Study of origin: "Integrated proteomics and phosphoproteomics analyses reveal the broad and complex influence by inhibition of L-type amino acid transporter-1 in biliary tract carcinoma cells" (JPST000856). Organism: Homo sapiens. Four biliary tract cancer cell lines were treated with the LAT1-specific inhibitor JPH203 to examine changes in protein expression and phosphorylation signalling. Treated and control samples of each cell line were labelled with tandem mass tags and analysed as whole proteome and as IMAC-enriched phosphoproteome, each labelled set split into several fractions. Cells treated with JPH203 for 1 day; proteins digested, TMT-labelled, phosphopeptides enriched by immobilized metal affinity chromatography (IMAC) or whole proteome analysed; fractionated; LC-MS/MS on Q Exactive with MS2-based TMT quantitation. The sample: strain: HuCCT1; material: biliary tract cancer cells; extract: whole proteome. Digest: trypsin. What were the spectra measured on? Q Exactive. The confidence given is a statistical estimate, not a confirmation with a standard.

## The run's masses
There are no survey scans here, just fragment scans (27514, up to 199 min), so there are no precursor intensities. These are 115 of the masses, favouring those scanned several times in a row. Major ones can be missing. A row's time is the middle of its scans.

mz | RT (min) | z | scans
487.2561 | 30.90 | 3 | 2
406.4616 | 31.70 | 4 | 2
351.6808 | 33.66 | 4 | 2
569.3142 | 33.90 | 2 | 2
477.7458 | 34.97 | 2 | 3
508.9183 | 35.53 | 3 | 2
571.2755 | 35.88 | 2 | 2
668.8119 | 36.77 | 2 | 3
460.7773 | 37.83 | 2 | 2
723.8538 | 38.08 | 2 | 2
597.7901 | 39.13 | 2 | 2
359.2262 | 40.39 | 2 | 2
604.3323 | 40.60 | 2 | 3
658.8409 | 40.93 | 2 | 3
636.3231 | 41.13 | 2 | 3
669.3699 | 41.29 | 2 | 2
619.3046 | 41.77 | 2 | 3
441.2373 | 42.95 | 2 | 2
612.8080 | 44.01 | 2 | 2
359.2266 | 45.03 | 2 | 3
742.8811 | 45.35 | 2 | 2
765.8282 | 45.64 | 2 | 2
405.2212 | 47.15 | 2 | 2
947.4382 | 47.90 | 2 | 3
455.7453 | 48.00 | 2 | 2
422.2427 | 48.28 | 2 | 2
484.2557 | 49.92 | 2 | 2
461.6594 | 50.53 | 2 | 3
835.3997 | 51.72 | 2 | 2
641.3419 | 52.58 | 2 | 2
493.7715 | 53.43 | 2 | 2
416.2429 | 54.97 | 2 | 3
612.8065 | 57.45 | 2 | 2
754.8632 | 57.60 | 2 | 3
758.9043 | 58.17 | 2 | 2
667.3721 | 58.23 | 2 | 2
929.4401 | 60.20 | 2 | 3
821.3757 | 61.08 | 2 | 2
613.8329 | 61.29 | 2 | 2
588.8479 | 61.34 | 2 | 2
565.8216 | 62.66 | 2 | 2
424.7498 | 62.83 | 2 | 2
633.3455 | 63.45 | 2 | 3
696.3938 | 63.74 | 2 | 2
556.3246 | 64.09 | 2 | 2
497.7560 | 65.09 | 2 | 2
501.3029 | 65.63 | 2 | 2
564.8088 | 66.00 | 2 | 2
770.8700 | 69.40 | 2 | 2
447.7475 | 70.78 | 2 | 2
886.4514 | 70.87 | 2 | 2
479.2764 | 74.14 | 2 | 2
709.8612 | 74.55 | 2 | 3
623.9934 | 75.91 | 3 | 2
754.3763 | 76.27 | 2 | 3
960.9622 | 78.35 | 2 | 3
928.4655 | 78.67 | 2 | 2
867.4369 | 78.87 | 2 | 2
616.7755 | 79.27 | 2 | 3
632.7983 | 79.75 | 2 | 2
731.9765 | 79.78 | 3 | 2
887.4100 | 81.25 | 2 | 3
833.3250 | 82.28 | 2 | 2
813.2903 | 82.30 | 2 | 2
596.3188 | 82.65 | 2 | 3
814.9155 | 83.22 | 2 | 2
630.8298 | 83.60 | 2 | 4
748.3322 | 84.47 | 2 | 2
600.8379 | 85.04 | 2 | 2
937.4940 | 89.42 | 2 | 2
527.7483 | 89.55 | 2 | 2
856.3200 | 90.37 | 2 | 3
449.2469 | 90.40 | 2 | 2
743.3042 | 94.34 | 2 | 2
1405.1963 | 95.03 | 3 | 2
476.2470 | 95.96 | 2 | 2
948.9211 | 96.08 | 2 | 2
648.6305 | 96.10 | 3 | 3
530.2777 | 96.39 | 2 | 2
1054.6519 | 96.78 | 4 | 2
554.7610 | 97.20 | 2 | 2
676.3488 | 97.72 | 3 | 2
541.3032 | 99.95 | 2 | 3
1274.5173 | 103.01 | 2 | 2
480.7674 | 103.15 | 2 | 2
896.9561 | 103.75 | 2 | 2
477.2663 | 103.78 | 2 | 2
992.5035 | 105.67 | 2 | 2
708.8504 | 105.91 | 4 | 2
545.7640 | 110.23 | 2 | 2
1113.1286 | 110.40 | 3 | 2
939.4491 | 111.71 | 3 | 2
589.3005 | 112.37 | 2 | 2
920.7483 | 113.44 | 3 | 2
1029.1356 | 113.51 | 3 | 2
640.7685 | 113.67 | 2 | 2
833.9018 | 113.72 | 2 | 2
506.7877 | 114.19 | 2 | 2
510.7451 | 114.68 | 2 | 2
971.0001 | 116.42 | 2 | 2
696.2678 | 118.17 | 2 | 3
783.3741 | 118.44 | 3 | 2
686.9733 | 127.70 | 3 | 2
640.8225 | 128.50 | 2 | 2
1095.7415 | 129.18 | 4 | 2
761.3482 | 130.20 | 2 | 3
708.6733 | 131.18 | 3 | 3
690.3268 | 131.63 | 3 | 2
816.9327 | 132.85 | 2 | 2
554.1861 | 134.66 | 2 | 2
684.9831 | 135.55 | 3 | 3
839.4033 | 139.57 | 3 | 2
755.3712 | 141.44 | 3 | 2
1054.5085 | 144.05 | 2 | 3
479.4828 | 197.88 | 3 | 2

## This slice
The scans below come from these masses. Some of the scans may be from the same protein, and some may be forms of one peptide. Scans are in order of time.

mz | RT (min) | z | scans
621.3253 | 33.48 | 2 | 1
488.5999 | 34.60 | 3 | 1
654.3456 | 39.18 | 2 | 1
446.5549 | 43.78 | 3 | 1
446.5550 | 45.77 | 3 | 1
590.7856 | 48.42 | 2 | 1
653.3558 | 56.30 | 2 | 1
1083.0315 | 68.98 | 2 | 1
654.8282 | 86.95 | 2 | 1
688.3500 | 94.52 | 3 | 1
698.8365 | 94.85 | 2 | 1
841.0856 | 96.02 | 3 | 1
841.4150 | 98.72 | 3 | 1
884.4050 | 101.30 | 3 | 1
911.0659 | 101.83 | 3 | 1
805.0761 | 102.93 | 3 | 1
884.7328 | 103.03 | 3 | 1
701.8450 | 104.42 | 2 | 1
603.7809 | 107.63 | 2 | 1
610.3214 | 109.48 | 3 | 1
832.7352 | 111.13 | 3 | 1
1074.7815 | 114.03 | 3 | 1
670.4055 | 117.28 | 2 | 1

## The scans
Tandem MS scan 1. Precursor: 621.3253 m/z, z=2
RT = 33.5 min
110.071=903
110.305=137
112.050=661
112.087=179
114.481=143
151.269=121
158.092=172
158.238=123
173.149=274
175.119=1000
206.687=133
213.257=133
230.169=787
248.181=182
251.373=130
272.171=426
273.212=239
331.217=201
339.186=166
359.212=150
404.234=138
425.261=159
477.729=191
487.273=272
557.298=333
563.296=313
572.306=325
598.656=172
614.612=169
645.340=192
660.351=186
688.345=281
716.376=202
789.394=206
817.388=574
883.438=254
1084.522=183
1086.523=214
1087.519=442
What it could be: no peptide assigned

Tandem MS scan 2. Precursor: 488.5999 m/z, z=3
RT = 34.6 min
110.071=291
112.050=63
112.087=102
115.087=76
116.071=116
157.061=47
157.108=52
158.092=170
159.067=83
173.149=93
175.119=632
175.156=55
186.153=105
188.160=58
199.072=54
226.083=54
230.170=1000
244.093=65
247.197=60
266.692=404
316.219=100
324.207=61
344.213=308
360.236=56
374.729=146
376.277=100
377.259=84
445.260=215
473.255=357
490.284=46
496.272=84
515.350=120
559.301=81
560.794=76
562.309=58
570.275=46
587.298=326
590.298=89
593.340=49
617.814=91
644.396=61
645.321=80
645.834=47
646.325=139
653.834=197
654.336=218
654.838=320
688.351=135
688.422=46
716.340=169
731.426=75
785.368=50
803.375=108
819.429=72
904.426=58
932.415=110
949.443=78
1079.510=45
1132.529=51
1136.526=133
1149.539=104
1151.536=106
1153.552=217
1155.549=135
What it could be:
1) (tmt)-NENESEK(tmt)R, 99%
From: Eukaryotic translation initiation factor 1A, Y-chromosomal (EIF1AY, O14602) (or a close relative)
Matched peaks: cleaved tag (230.170), y1 (175.119), y2++ (266.692), b2 (473.255), b3 (587.298), b1 (344.213), a2 (445.260), y1-NH3 (158.092), b4 (716.340), y4++ (374.729), y2-NH3 (515.350), b6 (932.415), b5 (803.375), imm. R-NH3 (112.087), a1 (316.219), y6++ (496.272), a3 (559.301), y7++ (560.794), y4-NH3 (731.426), EN internal (244.093), y3-NH3 (644.396), a6 (904.426), EN-H2O internal (226.083), y1-H2O (157.108), b5-H2O (785.368), b3-NH3 (570.275)

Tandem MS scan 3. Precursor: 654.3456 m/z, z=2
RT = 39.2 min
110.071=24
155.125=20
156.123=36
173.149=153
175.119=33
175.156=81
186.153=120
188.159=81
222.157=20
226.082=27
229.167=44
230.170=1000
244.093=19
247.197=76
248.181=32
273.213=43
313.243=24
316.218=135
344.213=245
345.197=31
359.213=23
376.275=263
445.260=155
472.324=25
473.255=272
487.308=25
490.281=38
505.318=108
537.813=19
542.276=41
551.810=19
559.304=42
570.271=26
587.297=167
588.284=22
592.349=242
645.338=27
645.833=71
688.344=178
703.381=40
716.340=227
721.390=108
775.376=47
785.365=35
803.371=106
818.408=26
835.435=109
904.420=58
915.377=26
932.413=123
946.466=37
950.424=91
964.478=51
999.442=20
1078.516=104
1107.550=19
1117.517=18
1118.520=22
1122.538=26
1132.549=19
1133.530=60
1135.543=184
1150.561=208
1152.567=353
Relative to scan 2, the neutral mass is about 156.10 Da lighter. Shared peaks include that scan's b1, b2, b3, b4, b5 and b6.
What it could be:
1) (tmt)-NENESEK(tmt), 99%
From: Eukaryotic translation initiation factor 1A, Y-chromosomal (EIF1AY, O14602) (or a close relative)
Matched peaks: cleaved tag (230.170), b2 (473.255), y1 (376.275), b1 (344.213), y3 (592.349), b4 (716.340), a4 (688.344), b3 (587.297), a2 (445.260), a1 (316.218), b6 (932.413), y5 (835.435), y2 (505.318), y4 (721.390), b5 (803.371), p-NH3++ (645.833), a6 (904.420), y6 (964.478), a5 (775.376), a3 (559.304), y4-H2O (703.381), y6-H2O (946.466), b5-H2O (785.365), EN-H2O internal (226.082), p-H2O++ (645.338), b3-NH3 (570.271), y5-NH3 (818.408), y2-H2O (487.308), EN internal (244.093)

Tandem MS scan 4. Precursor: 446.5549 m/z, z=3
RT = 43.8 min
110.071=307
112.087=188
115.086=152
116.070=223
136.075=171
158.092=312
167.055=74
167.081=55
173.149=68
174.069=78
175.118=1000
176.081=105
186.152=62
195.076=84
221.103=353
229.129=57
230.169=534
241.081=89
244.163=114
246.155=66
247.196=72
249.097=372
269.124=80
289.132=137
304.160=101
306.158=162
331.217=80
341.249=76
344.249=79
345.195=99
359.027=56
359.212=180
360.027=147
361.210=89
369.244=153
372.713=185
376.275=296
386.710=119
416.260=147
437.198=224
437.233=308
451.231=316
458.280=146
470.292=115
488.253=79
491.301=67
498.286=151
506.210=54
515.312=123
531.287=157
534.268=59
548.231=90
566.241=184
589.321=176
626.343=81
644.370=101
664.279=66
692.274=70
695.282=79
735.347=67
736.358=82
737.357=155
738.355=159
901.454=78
What it could be:
1) (tmt)-RQ(deam)QEEMMR, 98%
From: Non-POU domain-containing octamer-binding protein (NONO, Q15233)
Matched peaks: y1 (175.118), cleaved tag (230.169), b5++ (451.231), y1-NH3 (158.092), y3 (437.198), imm. R-NH3 (112.087), y4 (566.241), y2 (306.158), b2-NH3 (498.286), y2-NH3 (289.132), b2 (515.312), b4++ (386.710), y4-H2O (548.231), b3-NH3 (626.343), y5 (695.282), b5 (901.454)

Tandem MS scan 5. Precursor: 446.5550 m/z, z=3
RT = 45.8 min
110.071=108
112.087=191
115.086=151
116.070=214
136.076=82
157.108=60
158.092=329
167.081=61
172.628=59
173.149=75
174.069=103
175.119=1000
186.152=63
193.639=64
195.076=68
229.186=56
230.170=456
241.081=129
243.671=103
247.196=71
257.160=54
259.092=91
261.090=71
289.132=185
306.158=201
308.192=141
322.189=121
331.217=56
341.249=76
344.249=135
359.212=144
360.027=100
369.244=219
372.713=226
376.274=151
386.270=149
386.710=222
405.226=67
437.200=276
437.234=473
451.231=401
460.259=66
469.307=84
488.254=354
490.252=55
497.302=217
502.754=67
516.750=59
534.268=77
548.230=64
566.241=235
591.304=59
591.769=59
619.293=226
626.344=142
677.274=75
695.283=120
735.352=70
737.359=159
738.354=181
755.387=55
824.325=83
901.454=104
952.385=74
Same precursor as scan 4, but 2 min later. A modification may sit on another residue here, which would move the fragments between the two sites. Shared peaks include that scan's b4++, b5, b5++, y1, y2, y3, y4 and y5.
What it could be:
1) (tmt)-RQQ(deam)EEMMR, 95%
From: Non-POU domain-containing octamer-binding protein (NONO, Q15233)
Matched peaks: y1 (175.119), cleaved tag (230.170), b5++ (451.231), y1-NH3 (158.092), y3 (437.200), y4 (566.241), b4++ (386.710), b2-NH3 (497.302), y2 (306.158), imm. R-NH3 (112.087), y2-NH3 (289.132), b1 (386.270), b3-NH3 (626.344), Q(deam)E-H2O internal (241.081), b3++ (322.189), y5 (695.283), b5 (901.454), Q(deam)E internal (259.092), y6 (824.325), y5-H2O (677.274), y7 (952.385), EM internal (261.090), b1++ (193.639), y4-H2O (548.230), y1-H2O (157.108), b6++ (516.750), b4-NH3 (755.387)

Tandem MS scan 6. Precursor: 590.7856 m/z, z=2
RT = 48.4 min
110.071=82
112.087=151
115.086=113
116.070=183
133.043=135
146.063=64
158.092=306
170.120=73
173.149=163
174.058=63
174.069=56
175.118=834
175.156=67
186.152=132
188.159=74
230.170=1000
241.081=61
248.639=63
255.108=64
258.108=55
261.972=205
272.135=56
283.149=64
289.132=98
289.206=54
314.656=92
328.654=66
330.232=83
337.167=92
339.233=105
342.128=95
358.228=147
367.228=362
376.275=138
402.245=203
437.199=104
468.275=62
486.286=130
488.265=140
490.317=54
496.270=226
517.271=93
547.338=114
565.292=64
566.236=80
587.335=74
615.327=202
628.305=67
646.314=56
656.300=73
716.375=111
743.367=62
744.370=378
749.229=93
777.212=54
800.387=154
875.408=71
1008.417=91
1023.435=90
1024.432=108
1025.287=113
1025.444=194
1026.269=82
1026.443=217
Compared with scan 4, the neutral mass is about 157.09 Da lighter. Shared peaks include scan 4's y1, y3 and y4. Shifted by that mass: that scan's b2 to 358.228 (b1 here), b5 to 744.370 (b4 here).
What it could be:
1) (tmt)-QQEEMMR, 99%
From: Non-POU domain-containing octamer-binding protein (NONO, Q15233)
Matched peaks: cleaved tag (230.170), y1 (175.118), b4 (744.370), y1-NH3 (158.092), b3 (615.327), imm. R-NH3 (112.087), b1 (358.228), b2 (486.286), a4 (716.375), y3 (437.199), y2-NH3 (289.132), a1 (330.232), y4 (566.236), a3 (587.335), b5 (875.408), b2-H2O (468.275)

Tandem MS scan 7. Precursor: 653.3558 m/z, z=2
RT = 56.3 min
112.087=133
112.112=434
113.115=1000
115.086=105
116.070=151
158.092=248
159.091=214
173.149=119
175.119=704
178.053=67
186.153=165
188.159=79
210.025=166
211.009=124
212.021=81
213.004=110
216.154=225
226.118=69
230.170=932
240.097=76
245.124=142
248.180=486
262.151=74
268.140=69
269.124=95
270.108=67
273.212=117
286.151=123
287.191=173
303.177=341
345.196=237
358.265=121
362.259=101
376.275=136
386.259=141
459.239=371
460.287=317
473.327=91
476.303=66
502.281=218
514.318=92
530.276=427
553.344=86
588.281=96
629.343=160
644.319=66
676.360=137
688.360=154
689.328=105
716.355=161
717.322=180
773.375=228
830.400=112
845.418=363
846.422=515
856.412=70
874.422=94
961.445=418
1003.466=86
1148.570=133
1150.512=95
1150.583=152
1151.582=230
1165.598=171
What it could be:
1) (tmt)-GVQDTDVVSR selected as M+1, 99%
From: Hexokinase HKDC1 (HKDC1, Q2TB90)
Matched peaks: cleaved tag (230.170), y1 (175.119), b6 13C (846.422), b6 (845.418), y4 (460.287), y1-NH3 (158.092), y7-H2O (773.375), b1 (287.191), b4 (629.343), y2-NH3 (245.124), b2 (386.259), y6 (676.360), imm. R-NH3 (112.087), a2 (358.265), b3 (514.318), y2 (262.151)

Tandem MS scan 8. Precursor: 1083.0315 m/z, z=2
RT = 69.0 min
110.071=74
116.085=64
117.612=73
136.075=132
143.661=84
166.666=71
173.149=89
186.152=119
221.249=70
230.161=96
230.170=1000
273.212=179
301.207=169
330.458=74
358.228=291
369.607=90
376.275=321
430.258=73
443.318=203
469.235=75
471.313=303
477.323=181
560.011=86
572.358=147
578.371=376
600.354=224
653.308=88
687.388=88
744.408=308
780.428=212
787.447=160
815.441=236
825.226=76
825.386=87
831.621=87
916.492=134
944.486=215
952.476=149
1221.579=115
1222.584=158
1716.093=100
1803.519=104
What it could be:
1) (tmt)-AGLESGAEPGDGDSDTTK(tmt), 99%
From: H/ACA ribonucleoprotein complex subunit DKC1 (DKC1, O60832)
Matched peaks: cleaved tag (230.170), y3 (578.371), y1 (376.275), b6 (744.408), b3 (471.313), b2 (358.228), b7 (815.441), b4 (600.354), b8 (944.486), y5 (780.428), a3 (443.318), y2 (477.323), a1 (273.212), b1 (301.207), a7 (787.447), y10 13C (1222.584), y7 (952.476), a4 (572.358), a8 (916.492), y10 (1221.579), b5 (687.388)

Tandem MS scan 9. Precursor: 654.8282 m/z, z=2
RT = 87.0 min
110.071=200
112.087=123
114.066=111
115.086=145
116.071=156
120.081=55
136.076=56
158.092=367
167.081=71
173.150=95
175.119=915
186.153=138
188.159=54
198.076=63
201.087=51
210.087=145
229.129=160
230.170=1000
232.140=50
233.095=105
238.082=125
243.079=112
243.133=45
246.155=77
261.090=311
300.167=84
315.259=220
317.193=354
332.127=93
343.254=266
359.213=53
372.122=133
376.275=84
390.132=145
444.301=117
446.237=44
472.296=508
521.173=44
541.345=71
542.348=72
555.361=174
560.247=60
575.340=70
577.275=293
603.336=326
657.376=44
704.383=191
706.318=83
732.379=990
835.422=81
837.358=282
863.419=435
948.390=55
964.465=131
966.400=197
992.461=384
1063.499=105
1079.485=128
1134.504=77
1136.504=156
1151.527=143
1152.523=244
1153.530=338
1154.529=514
What it could be:
1) (tmt)-LEMEMEAAR, 99%
From: Non-POU domain-containing octamer-binding protein (NONO, Q15233)
Matched peaks: cleaved tag (230.170), b4 (732.379), y1 (175.119), b2 (472.296), b5 (863.419), b6 (992.461), y1-NH3 (158.092), y3 (317.193), b3 (603.336), EM internal (261.090), y5 (577.275), y7 (837.358), b1 (343.254), a1 (315.259), y8 (966.400), a4 (704.383), y2-NH3 (229.129), EME internal (390.132), EME-H2O internal (372.122), a6 (964.465), imm. R-NH3 (112.087), a2 (444.301), EM-H2O internal (243.079), b7 (1063.499), EM-CO internal (233.095), MEA internal (332.127), y3-NH3 (300.167), y6 (706.318), a5 (835.422), y2 (246.155), a3 (575.340), y5-NH3 (560.247), y8-H2O (948.390), EA internal (201.087), EMEM internal (521.173), y4 (446.237)

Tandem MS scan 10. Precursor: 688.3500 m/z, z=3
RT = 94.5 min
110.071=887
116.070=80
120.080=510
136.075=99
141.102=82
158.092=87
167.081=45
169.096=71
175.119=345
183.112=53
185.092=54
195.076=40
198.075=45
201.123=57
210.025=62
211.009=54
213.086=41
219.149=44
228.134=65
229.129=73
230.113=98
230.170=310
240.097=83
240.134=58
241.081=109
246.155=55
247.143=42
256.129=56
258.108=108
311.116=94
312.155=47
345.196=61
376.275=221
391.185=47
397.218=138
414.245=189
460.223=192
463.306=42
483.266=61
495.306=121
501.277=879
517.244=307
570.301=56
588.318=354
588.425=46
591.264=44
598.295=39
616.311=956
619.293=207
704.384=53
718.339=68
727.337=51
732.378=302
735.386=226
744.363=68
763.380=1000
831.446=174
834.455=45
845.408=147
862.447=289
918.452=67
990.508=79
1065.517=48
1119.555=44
What it could be:
1) (tmt)-DDGVFVQEVTQN(deam)SPAAR, 50%
2) (tmt)-DDGVFVQEVTQ(deam)NSPAAR, 40%
Positional isomers that this scan does not fully resolve.
From: Neuroblast differentiation-associated protein AHNAK (AHNAK, Q09666)
Matched peaks (top candidate): b5 (763.380), b4 (616.311), y5 (501.277), imm. F (120.080), a4 (588.318), y1 (175.119), cleaved tag (230.170), b3 (517.244), b6 (862.447), a5 (735.386), b2 (460.223), y4 (414.245), y8 (845.408), y4-NH3 (397.218), QE internal (258.108), TQ internal (230.113), y1-NH3 (158.092), QE-H2O internal (240.097), PA-CO internal (141.102), b7 (990.508), y2-NH3 (229.129), PA internal (169.096), y7 (744.363), VQ internal (228.134), y5-H2O (483.266), b1 (345.196), PAA internal (240.134), VT internal (201.123), SPA internal (256.129), y2 (246.155), SP internal (185.092), VT-H2O internal (183.112), y7-NH3 (727.337), SP-H2O internal (167.081), a6 (834.455), b8 (1119.555), VF-CO internal (219.149), VF internal (247.143)

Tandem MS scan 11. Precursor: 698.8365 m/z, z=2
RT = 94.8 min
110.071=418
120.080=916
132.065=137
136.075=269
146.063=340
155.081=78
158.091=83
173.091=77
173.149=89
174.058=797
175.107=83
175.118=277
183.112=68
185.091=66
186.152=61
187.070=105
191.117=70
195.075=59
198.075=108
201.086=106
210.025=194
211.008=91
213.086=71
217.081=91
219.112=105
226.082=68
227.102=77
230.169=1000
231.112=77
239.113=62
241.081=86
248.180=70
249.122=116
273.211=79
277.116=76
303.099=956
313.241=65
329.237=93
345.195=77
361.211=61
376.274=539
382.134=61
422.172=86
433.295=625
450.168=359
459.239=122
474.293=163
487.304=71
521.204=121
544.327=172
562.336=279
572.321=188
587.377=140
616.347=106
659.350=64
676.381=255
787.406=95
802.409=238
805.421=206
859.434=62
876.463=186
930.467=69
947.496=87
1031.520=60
What it could be:
1) (ac)-MEFAAENEGK(tmt), 99%
From: Box C/D snoRNA protein 1 (ZNHIT6, Q9NWK9)
Matched peaks: cleaved tag (230.169), b2 (303.099), imm. F (120.080), b1 (174.058), y2 (433.295), y1 (376.274), b3 (450.168), a1 (146.063), y3 (562.336), y4 (676.381), y5 (805.421), y6 (876.463), y3-H2O (544.327), b4 (521.204), EF-CO internal (249.122), AE internal (201.086), EG internal (187.070), FA internal (219.112), y5-H2O (787.406), y7 (947.496), a3 (422.172), AE-CO internal (173.091), EF internal (277.116), FA-CO internal (191.117), y7-NH3 (930.467), y4-NH3 (659.350), y6-NH3 (859.434)

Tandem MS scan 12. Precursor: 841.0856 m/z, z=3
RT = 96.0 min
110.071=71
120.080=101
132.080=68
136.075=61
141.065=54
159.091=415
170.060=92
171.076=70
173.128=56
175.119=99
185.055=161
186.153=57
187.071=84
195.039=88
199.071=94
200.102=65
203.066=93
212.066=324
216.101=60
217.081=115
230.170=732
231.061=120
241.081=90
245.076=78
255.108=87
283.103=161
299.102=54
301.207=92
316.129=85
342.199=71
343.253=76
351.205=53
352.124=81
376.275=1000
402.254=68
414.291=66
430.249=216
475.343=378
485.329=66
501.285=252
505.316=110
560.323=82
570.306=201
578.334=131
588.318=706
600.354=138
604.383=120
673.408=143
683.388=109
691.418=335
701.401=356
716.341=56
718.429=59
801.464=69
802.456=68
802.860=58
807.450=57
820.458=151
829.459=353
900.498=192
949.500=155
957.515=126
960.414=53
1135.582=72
What it could be:
1) (tmt)-AEASIQAGAGDGEWEESEVK(tmt), 99%
From: Neuroblast differentiation-associated protein AHNAK (AHNAK, Q09666)
Matched peaks: y1 (376.275), cleaved tag (230.170), b4 (588.318), imm. W (159.091), y2 (475.343), b5 (701.401), b6 (829.459), y4 (691.418), b3 (501.285), b2 (430.249), b4-H2O (570.306), b7 (900.498), y6 (949.500), y5 (820.458), y4-H2O (673.408), b8 (957.515), y3 (604.383), ES internal (217.081), b5-H2O (683.388), ES-H2O internal (199.071), b1 (301.207), EW internal (316.129), GE internal (187.071), a4 (560.323), y7 (1135.582), a6 (801.464), a2 (402.254), QA internal (200.102), y13-NH3++ (802.860)

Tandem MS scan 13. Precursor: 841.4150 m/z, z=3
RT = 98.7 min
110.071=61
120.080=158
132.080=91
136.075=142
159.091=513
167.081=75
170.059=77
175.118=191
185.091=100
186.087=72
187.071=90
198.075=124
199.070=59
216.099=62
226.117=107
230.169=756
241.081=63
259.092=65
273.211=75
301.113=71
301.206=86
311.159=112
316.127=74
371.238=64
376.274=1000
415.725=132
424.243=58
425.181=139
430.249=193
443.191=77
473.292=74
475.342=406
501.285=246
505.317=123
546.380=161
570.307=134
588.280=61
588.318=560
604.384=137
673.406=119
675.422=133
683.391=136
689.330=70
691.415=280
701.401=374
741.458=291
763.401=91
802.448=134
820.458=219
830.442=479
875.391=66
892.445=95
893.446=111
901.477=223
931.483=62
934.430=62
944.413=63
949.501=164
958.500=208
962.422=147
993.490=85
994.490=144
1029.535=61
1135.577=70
Compared with scan 12, this peptide measures about 0.99 Da heavier. Recurring here: scan 12's b5, y1, y2, y3, y4, y5, y6 and y7. Shifted by that mass: that scan's b6 to 830.442, b7 to 901.477, b8 to 958.500.
What it could be:
1) (tmt)-AEASIQ(deam)AGAGDGEWEESEVK(tmt), 99%
From: Neuroblast differentiation-associated protein AHNAK (AHNAK, Q09666)
Matched peaks: y1 (376.274), cleaved tag (230.169), b4 (588.318), imm. W (159.091), b6 (830.442), y2 (475.342), b5 (701.401), y4 (691.415), b3 (501.285), b7 (901.477), y5 (820.458), b8 (958.500), b2 (430.249), y6 (949.501), y3 (604.384), b5-H2O (683.391), b4-H2O (570.307), y5-H2O (802.448), y4-H2O (673.406), GE internal (187.071), b1 (301.206), a1 (273.211), EW internal (316.127), a3 (473.292), GAG internal (186.087), GAGD internal (301.113), y7 (1135.577), EE internal (259.092), EE-H2O internal (241.081), y6-H2O (931.483), b9 (1029.535)

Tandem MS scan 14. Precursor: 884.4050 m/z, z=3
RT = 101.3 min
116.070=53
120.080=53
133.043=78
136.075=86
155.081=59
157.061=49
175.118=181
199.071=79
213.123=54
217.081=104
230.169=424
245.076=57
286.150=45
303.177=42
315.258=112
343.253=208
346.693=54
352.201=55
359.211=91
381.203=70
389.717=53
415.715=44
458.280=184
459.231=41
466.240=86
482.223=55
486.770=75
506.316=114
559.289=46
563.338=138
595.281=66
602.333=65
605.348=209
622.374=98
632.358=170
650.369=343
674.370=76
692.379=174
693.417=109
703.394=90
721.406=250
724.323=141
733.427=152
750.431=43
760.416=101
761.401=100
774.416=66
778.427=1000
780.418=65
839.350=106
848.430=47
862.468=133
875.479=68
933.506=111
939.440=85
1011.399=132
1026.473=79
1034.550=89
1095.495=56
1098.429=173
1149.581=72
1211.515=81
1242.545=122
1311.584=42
What it could be:
1) (tmt)-EVFSSC(cam)SSEVVLSGDDEEYQR, 99%
From: Neuroblast differentiation-associated protein AHNAK (AHNAK, Q09666)
Matched peaks: cleaved tag (230.169), b3 (605.348), b2 (458.280), y1 (175.118), b4 (692.379), y9 (1098.429), y5 (724.323), y8 (1011.399), b9 (1242.545), y6 (839.350), b5-H2O (761.401), b1 (359.211), y3 (466.240), imm. Y (136.075), b6 (939.440), y10 (1211.515), b7 (1026.473), imm. C(cam) (133.043), b4-H2O (674.370), y4 (595.281), b8-H2O (1095.495), imm. F (120.080), y2-NH3 (286.150), y2 (303.177)

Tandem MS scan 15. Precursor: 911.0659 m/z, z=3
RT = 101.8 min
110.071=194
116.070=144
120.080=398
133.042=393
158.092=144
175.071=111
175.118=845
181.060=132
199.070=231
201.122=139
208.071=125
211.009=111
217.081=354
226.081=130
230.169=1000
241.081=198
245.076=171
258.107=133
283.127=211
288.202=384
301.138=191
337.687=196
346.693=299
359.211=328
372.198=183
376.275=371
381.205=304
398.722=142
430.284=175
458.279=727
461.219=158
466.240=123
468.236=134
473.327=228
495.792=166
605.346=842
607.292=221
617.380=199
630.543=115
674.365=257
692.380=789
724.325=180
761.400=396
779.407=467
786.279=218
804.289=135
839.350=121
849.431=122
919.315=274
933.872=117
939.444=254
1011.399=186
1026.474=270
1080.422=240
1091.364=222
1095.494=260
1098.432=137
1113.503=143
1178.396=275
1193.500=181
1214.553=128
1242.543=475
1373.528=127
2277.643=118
Against scan 14, this peptide measures about 79.98 Da heavier. Shared peaks include that scan's b6, b7, b9, y1, y3, y5, y6 and y8. Moved by the same mass: that scan's y9 to 1178.396.
What it could be:
1) (tmt)-EVFSSC(cam)SSEVVLS(ph)GDDEEYQR, 90%
From: Neuroblast differentiation-associated protein AHNAK (AHNAK, Q09666)
Matched peaks: cleaved tag (230.169), y1 (175.118), b3 (605.346), b4 (692.380), b2 (458.279), b9 (1242.543), b5 (779.407), imm. F (120.080), b5-H2O (761.400), imm. C(cam) (133.042), SE internal (217.081), b1 (359.211), y9 (1178.396), b7 (1026.474), b8-H2O (1095.494), b4-H2O (674.365), b6 (939.444), y9-H3PO4 (1080.422), SE-H2O internal (199.070), y8 (1011.399), y10-H3PO4 (1193.500), y5 (724.325), a2 (430.284), DE internal (245.076), y1-NH3 (158.092), b8 (1113.503), a9 (1214.553), y11-NH3 (1373.528), y3 (466.240), y6 (839.350), SS internal (175.071)

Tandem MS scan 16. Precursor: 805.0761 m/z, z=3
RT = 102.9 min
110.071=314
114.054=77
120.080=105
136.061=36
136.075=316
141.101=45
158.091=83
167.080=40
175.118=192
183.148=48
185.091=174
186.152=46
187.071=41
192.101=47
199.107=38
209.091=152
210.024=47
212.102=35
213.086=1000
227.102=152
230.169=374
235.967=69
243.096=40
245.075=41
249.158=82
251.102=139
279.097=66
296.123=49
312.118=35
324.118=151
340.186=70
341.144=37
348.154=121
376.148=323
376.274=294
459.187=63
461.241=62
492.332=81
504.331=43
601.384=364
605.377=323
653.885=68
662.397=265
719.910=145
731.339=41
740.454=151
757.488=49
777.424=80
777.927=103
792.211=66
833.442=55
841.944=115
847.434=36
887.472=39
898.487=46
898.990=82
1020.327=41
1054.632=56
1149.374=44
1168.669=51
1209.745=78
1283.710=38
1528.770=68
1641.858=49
What it could be:
1) (ac)-AEPDYIEDDNPELIRPQK(tmt), 99%
From: Isoform 2 of Protein FAM107B (FAM107B, Q9H098-2) (or a close relative)
Matched peaks: cleaved tag (230.169), y3 (601.384), PDY internal (376.148), y8++ (605.377), imm. Y (136.075), y1 (376.274), y9++ (662.397), y4-NH3 (740.454), y10++ (719.910), y12++ (841.944), y11++ 13C (777.927), y13++ 13C (898.990), y6++ (492.332), y11++ (777.424), y8 (1209.745), b1 (114.054), PEL internal (340.186), y9-NH3++ (653.885), y4 (757.488), y13++ (898.487), y2 (504.331), b2 (243.096), NPE internal (341.144)

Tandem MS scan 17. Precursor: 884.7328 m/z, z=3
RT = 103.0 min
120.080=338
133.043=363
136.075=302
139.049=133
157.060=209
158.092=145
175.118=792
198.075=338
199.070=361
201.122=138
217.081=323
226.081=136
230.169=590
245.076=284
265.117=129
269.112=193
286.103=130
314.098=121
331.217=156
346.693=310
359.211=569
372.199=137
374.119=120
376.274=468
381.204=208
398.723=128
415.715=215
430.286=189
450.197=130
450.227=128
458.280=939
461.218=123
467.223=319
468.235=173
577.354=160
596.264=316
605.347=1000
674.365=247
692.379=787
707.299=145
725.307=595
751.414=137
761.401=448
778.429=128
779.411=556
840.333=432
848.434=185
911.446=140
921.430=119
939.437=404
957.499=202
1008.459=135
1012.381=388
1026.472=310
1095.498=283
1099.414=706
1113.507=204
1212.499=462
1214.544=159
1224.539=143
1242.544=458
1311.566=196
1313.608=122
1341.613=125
Against scan 14, the neutral mass is about 0.98 Da heavier. The peaks in common include that scan's b1, b2, b3, b4, b6, b7, b9 and y1. Shifted by that mass: scan 14's y3 to 467.223, y4 to 596.264, y5 to 725.307, y6 to 840.333, y8 to 1012.381.
What it could be:
1) (tmt)-EVFSSC(cam)SSEVVLSGDDEEYQ(deam)R, 98%
From: Neuroblast differentiation-associated protein AHNAK (AHNAK, Q09666)
Matched peaks: b3 (605.347), b2 (458.280), y1 (175.118), b4 (692.379), y9 (1099.414), y5 (725.307), cleaved tag (230.169), b1 (359.211), b5 (779.411), y10 (1212.499), b9 (1242.544), b5-H2O (761.401), y6 (840.333), b6 (939.437), y8 (1012.381), imm. C(cam) (133.043), SE-H2O internal (199.070), imm. F (120.080), SE internal (217.081), y3 (467.223), y4 (596.264), b7 (1026.472), imm. Y (136.075), DE internal (245.076), b8-H2O (1095.498), b4-H2O (674.365), b8 (1113.507), y11 (1311.566), a2 (430.286), a3 (577.354), a9 (1214.544), a1 (331.217), y1-NH3 (158.092), y5-H2O (707.299), b9-H2O (1224.539), a6 (911.446), LS internal (201.122), a5 (751.414), b7-H2O (1008.459), y3-NH3 (450.197), b10 (1341.613), DEE internal (374.119), b6-H2O (921.430)

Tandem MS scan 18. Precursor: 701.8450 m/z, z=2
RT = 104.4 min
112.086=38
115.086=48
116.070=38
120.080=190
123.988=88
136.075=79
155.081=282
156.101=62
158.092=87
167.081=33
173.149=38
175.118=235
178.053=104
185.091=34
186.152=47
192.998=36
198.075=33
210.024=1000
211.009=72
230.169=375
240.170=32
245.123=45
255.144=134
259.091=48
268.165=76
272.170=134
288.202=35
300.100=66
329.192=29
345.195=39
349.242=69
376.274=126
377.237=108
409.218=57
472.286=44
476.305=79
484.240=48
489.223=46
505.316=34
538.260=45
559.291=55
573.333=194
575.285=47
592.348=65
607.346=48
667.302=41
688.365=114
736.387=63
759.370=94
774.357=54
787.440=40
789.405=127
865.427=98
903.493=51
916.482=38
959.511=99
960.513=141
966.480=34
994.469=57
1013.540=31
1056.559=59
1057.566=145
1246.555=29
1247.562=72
What it could be:
1) (tmt)-FVMQ(deam)EEFSR, 99%
From: Protein disulfide-isomerase A3 (PDIA3, P30101)
Matched peaks: cleaved tag (230.169), y1 (175.118), imm. F (120.080), b1 (377.237), b5 (865.427), y1-NH3 (158.092), b2 (476.305), a1 (349.242), b4 (736.387), y3 (409.218), b6 (994.469), b3 (607.346), y4 (538.260), y2-NH3 (245.123), y5 (667.302), imm. R-NH3 (112.086), a6 (966.480)

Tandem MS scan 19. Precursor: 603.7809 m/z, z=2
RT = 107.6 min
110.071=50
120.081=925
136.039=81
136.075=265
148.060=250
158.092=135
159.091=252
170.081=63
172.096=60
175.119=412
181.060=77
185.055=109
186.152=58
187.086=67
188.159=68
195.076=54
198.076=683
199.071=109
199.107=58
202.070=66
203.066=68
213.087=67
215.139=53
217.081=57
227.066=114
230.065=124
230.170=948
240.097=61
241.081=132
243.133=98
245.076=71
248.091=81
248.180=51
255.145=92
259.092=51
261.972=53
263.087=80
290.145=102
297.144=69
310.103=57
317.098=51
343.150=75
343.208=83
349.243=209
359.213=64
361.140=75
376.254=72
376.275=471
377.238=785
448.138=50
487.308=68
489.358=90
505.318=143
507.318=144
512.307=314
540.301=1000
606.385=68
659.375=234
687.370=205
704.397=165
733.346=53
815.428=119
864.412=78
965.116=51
What it could be:
1) (tmt)-FYFQEDE, 98%
From: Interleukin-1 receptor antagonist protein (IL1RN, P18510)
Matched peaks: b2 (540.301), cleaved tag (230.170), imm. F (120.081), b1 (377.238), a2 (512.307), imm. Y (136.075), y1 (148.060), a3 (659.375), a1 (349.243), b3 (687.370), b4 (815.428), y2 (263.087), y2-H2O (245.076)

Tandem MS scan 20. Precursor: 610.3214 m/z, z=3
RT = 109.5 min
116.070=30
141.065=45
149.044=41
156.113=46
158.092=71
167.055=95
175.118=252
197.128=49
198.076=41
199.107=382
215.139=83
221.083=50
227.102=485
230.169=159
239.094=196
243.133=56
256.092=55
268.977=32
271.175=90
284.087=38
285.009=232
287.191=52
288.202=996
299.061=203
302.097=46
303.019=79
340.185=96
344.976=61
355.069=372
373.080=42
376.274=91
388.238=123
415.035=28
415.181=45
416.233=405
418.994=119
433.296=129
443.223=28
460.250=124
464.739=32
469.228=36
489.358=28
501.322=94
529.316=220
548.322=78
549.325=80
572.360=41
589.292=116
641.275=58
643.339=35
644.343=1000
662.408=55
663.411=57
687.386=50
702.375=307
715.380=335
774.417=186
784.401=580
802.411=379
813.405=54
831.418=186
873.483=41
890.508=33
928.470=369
What it could be:
1) (tmt)-GEIDASVPELEGDLR, 99%
From: Neuroblast differentiation-associated protein AHNAK (AHNAK, Q09666)
Matched peaks: b4 (644.343), y2 (288.202), b6-H2O (784.401), PE internal (227.102), b2 (416.233), PE-CO internal (199.107), b6 (802.411), y8 (928.470), b5 (715.380), y6 (702.375), y1 (175.118), b3 (529.316), a6 (774.417), y7 (831.418), cleaved tag (230.169), y4 (460.250), a2 (388.238), y5 (589.292), PEL internal (340.185), a3 (501.322), y2-NH3 (271.175), EI-CO internal (215.139), y1-NH3 (158.092), PELEGD internal (641.275), EI internal (243.133), y7-H2O (813.405), b1 (287.191), a5 (687.386), VP internal (197.128), EGD internal (302.097), LEGD internal (415.181), EGD-H2O internal (284.087), PELE internal (469.228), y8++ (464.739), y4-NH3 (443.223)

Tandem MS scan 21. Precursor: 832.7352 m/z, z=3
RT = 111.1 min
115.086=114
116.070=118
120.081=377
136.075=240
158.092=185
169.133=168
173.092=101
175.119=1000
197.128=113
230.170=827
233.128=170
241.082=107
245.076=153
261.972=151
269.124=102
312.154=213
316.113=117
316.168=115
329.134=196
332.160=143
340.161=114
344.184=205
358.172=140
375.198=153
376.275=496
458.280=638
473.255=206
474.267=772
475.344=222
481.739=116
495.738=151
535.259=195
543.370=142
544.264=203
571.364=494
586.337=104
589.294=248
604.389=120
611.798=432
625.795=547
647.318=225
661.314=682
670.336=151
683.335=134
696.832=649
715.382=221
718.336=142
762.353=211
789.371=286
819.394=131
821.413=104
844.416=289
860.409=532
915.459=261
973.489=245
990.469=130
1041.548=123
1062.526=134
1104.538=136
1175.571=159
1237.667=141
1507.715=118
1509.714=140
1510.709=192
What it could be:
1) (tmt)-ADRDESSPYAAMLAAQ(deam)DVAQ(deam)R, 99%
From: Small ribosomal subunit protein uS11 (RPS14, P62263)
Matched peaks: y1 (175.119), cleaved tag (230.170), y4 (474.267), b10++ (661.314), b11++ (696.832), b9++ (625.795), y8 (860.409), y7 (789.371), y5 (589.294), y9 (973.489), imm. Y (136.075), PYAAML internal (647.318), b12++ (762.353), b4++ (344.184), b8++ (544.264), b8-H2O++ (535.259), y1-NH3 (158.092), y11 (1175.571), DE internal (245.076), y3 (375.198), b4-NH3 (670.336), b7++ (495.738), PYA internal (332.160), y6 (718.336), y3-NH3 (358.172), y10 (1104.538), b7 (990.469), AQ(deam)D internal (316.113), AML internal (316.168)

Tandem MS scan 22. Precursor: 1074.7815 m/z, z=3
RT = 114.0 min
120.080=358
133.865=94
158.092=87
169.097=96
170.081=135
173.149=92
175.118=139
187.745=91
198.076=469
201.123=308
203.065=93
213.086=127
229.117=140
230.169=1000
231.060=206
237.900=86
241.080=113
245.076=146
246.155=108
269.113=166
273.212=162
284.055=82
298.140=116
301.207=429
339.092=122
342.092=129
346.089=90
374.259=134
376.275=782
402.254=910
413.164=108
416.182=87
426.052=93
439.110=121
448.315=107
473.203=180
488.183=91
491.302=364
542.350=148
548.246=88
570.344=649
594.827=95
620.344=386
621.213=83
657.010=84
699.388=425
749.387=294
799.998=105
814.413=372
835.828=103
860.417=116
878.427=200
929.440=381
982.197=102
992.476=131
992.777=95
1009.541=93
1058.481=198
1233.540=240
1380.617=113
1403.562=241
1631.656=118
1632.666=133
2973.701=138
What it could be:
1) (tmt)-ATPAEDDEDDDIDLFGS(ph)DNEEEDK(tmt), 99%
From: Elongation factor 1-delta (EEF1D, P29692)
Matched peaks: cleaved tag (230.169), b2 (402.254), y1 (376.275), b4 (570.344), b1 (301.207), b5 (699.388), y3 (620.344), b7 (929.440), b6 (814.413), y2 (491.302), imm. F (120.080), DI-CO internal (201.123), y4 (749.387), b11 (1403.562), y9-H3PO4 (1233.540), DD internal (231.060), y5 (878.427), b8 (1058.481), a1 (273.212), a4 (542.350), ED internal (245.076), DI internal (229.117), a2 (374.259), y6 (992.476), y5-H2O (860.417), PAE internal (298.140), y10-H3PO4 (1380.617), PAED internal (413.164), y2++ (246.155), PA internal (169.097), DD-CO internal (203.065), DDD internal (346.089)

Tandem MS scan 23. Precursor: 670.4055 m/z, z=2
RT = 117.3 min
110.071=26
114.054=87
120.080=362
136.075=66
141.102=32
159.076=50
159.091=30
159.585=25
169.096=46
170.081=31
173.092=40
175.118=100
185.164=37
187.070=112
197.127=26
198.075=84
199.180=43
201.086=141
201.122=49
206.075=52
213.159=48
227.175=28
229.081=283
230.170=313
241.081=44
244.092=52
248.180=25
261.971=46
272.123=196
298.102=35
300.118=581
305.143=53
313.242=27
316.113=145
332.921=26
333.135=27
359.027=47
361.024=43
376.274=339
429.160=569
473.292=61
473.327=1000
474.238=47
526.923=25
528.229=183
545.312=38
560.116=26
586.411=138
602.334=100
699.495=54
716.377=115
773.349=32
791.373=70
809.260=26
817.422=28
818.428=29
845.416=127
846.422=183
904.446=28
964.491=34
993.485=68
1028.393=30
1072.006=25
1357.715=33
What it could be:
1) (ac)-ADAEVIILPK(tmt), 99%
From: H/ACA ribonucleoprotein complex subunit DKC1 (DKC1, O60832)
Matched peaks: y2 (473.327), b3 (300.118), b4 (429.160), y1 (376.274), cleaved tag (230.170), b2 (229.081), a3 (272.123), b5 (528.229), DAE internal (316.113), a2 (201.086), y3 (586.411), DA internal (187.070), b1 (114.054), y4 (699.495), DA-CO internal (159.076), VI internal (213.159), II-CO internal (199.180), VI-CO internal (185.164), DAE-H2O internal (298.102), II internal (227.175)

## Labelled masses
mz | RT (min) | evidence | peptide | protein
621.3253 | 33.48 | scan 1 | unlabelled | -
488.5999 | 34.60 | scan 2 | (tmt)-NENESEK(tmt)R | EIF1AY (or a close relative)
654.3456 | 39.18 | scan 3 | (tmt)-NENESEK(tmt) | EIF1AY (or a close relative)
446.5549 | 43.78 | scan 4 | (tmt)-RQ(deam)QEEMMR | NONO
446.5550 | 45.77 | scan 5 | (tmt)-RQQ(deam)EEMMR | NONO
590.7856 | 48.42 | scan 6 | (tmt)-QQEEMMR | NONO
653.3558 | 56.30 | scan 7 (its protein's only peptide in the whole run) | (tmt)-GVQDTDVVSR selected as M+1 | HKDC1 (rests on one peptide)
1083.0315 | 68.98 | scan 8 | (tmt)-AGLESGAEPGDGDSDTTK(tmt) | DKC1
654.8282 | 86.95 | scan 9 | (tmt)-LEMEMEAAR | NONO
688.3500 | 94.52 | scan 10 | (tmt)-DDGVFVQEVTQN(deam)SPAAR (site uncertain) | AHNAK
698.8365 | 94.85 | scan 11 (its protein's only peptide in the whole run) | (ac)-MEFAAENEGK(tmt) | ZNHIT6 (rests on one peptide)
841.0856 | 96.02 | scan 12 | (tmt)-AEASIQAGAGDGEWEESEVK(tmt) | AHNAK
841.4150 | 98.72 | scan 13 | (tmt)-AEASIQ(deam)AGAGDGEWEESEVK(tmt) | AHNAK
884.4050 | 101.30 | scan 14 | (tmt)-EVFSSC(cam)SSEVVLSGDDEEYQR | AHNAK
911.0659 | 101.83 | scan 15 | (tmt)-EVFSSC(cam)SSEVVLS(ph)GDDEEYQR | AHNAK
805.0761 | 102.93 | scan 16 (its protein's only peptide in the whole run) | (ac)-AEPDYIEDDNPELIRPQK(tmt) | FAM107B (or a close relative) (rests on one peptide)
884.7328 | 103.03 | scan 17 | (tmt)-EVFSSC(cam)SSEVVLSGDDEEYQ(deam)R | AHNAK
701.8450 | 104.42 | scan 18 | (tmt)-FVMQ(deam)EEFSR | PDIA3
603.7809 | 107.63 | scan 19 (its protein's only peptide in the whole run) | (tmt)-FYFQEDE | IL1RN (rests on one peptide)
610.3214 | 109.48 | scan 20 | (tmt)-GEIDASVPELEGDLR | AHNAK
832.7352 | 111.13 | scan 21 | (tmt)-ADRDESSPYAAMLAAQ(deam)DVAQ(deam)R | RPS14
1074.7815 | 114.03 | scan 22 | (tmt)-ATPAEDDEDDDIDLFGS(ph)DNEEEDK(tmt) | EEF1D
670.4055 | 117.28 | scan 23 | (ac)-ADAEVIILPK(tmt) | DKC1

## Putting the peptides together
- Scans 2 and 3: 2 peptides of Eukaryotic translation initiation factor 1A, Y-chromosomal (EIF1AY, O14602). These scans cover residues 17-24 of its 144 residues. Each could also come from a close relative.
- Scans 4, 5, 6 and 9: 3 peptides of Non-POU domain-containing octamer-binding protein (NONO, Q15233). These scans cover residues 296-304 and 357-364 of its 471 residues.
- Scans 8 and 23: 2 peptides of H/ACA ribonucleoprotein complex subunit DKC1 (DKC1, O60832). These scans cover residues 2-11 and 481-498 of its 514 residues.
- Scans 10, 12, 13, 14, 15, 17 and 20: 4 peptides of Neuroblast differentiation-associated protein AHNAK (AHNAK, Q09666). These scans cover residues 29-45, 103-123, 1797-1811 and 5687-5706 of its 5890 residues.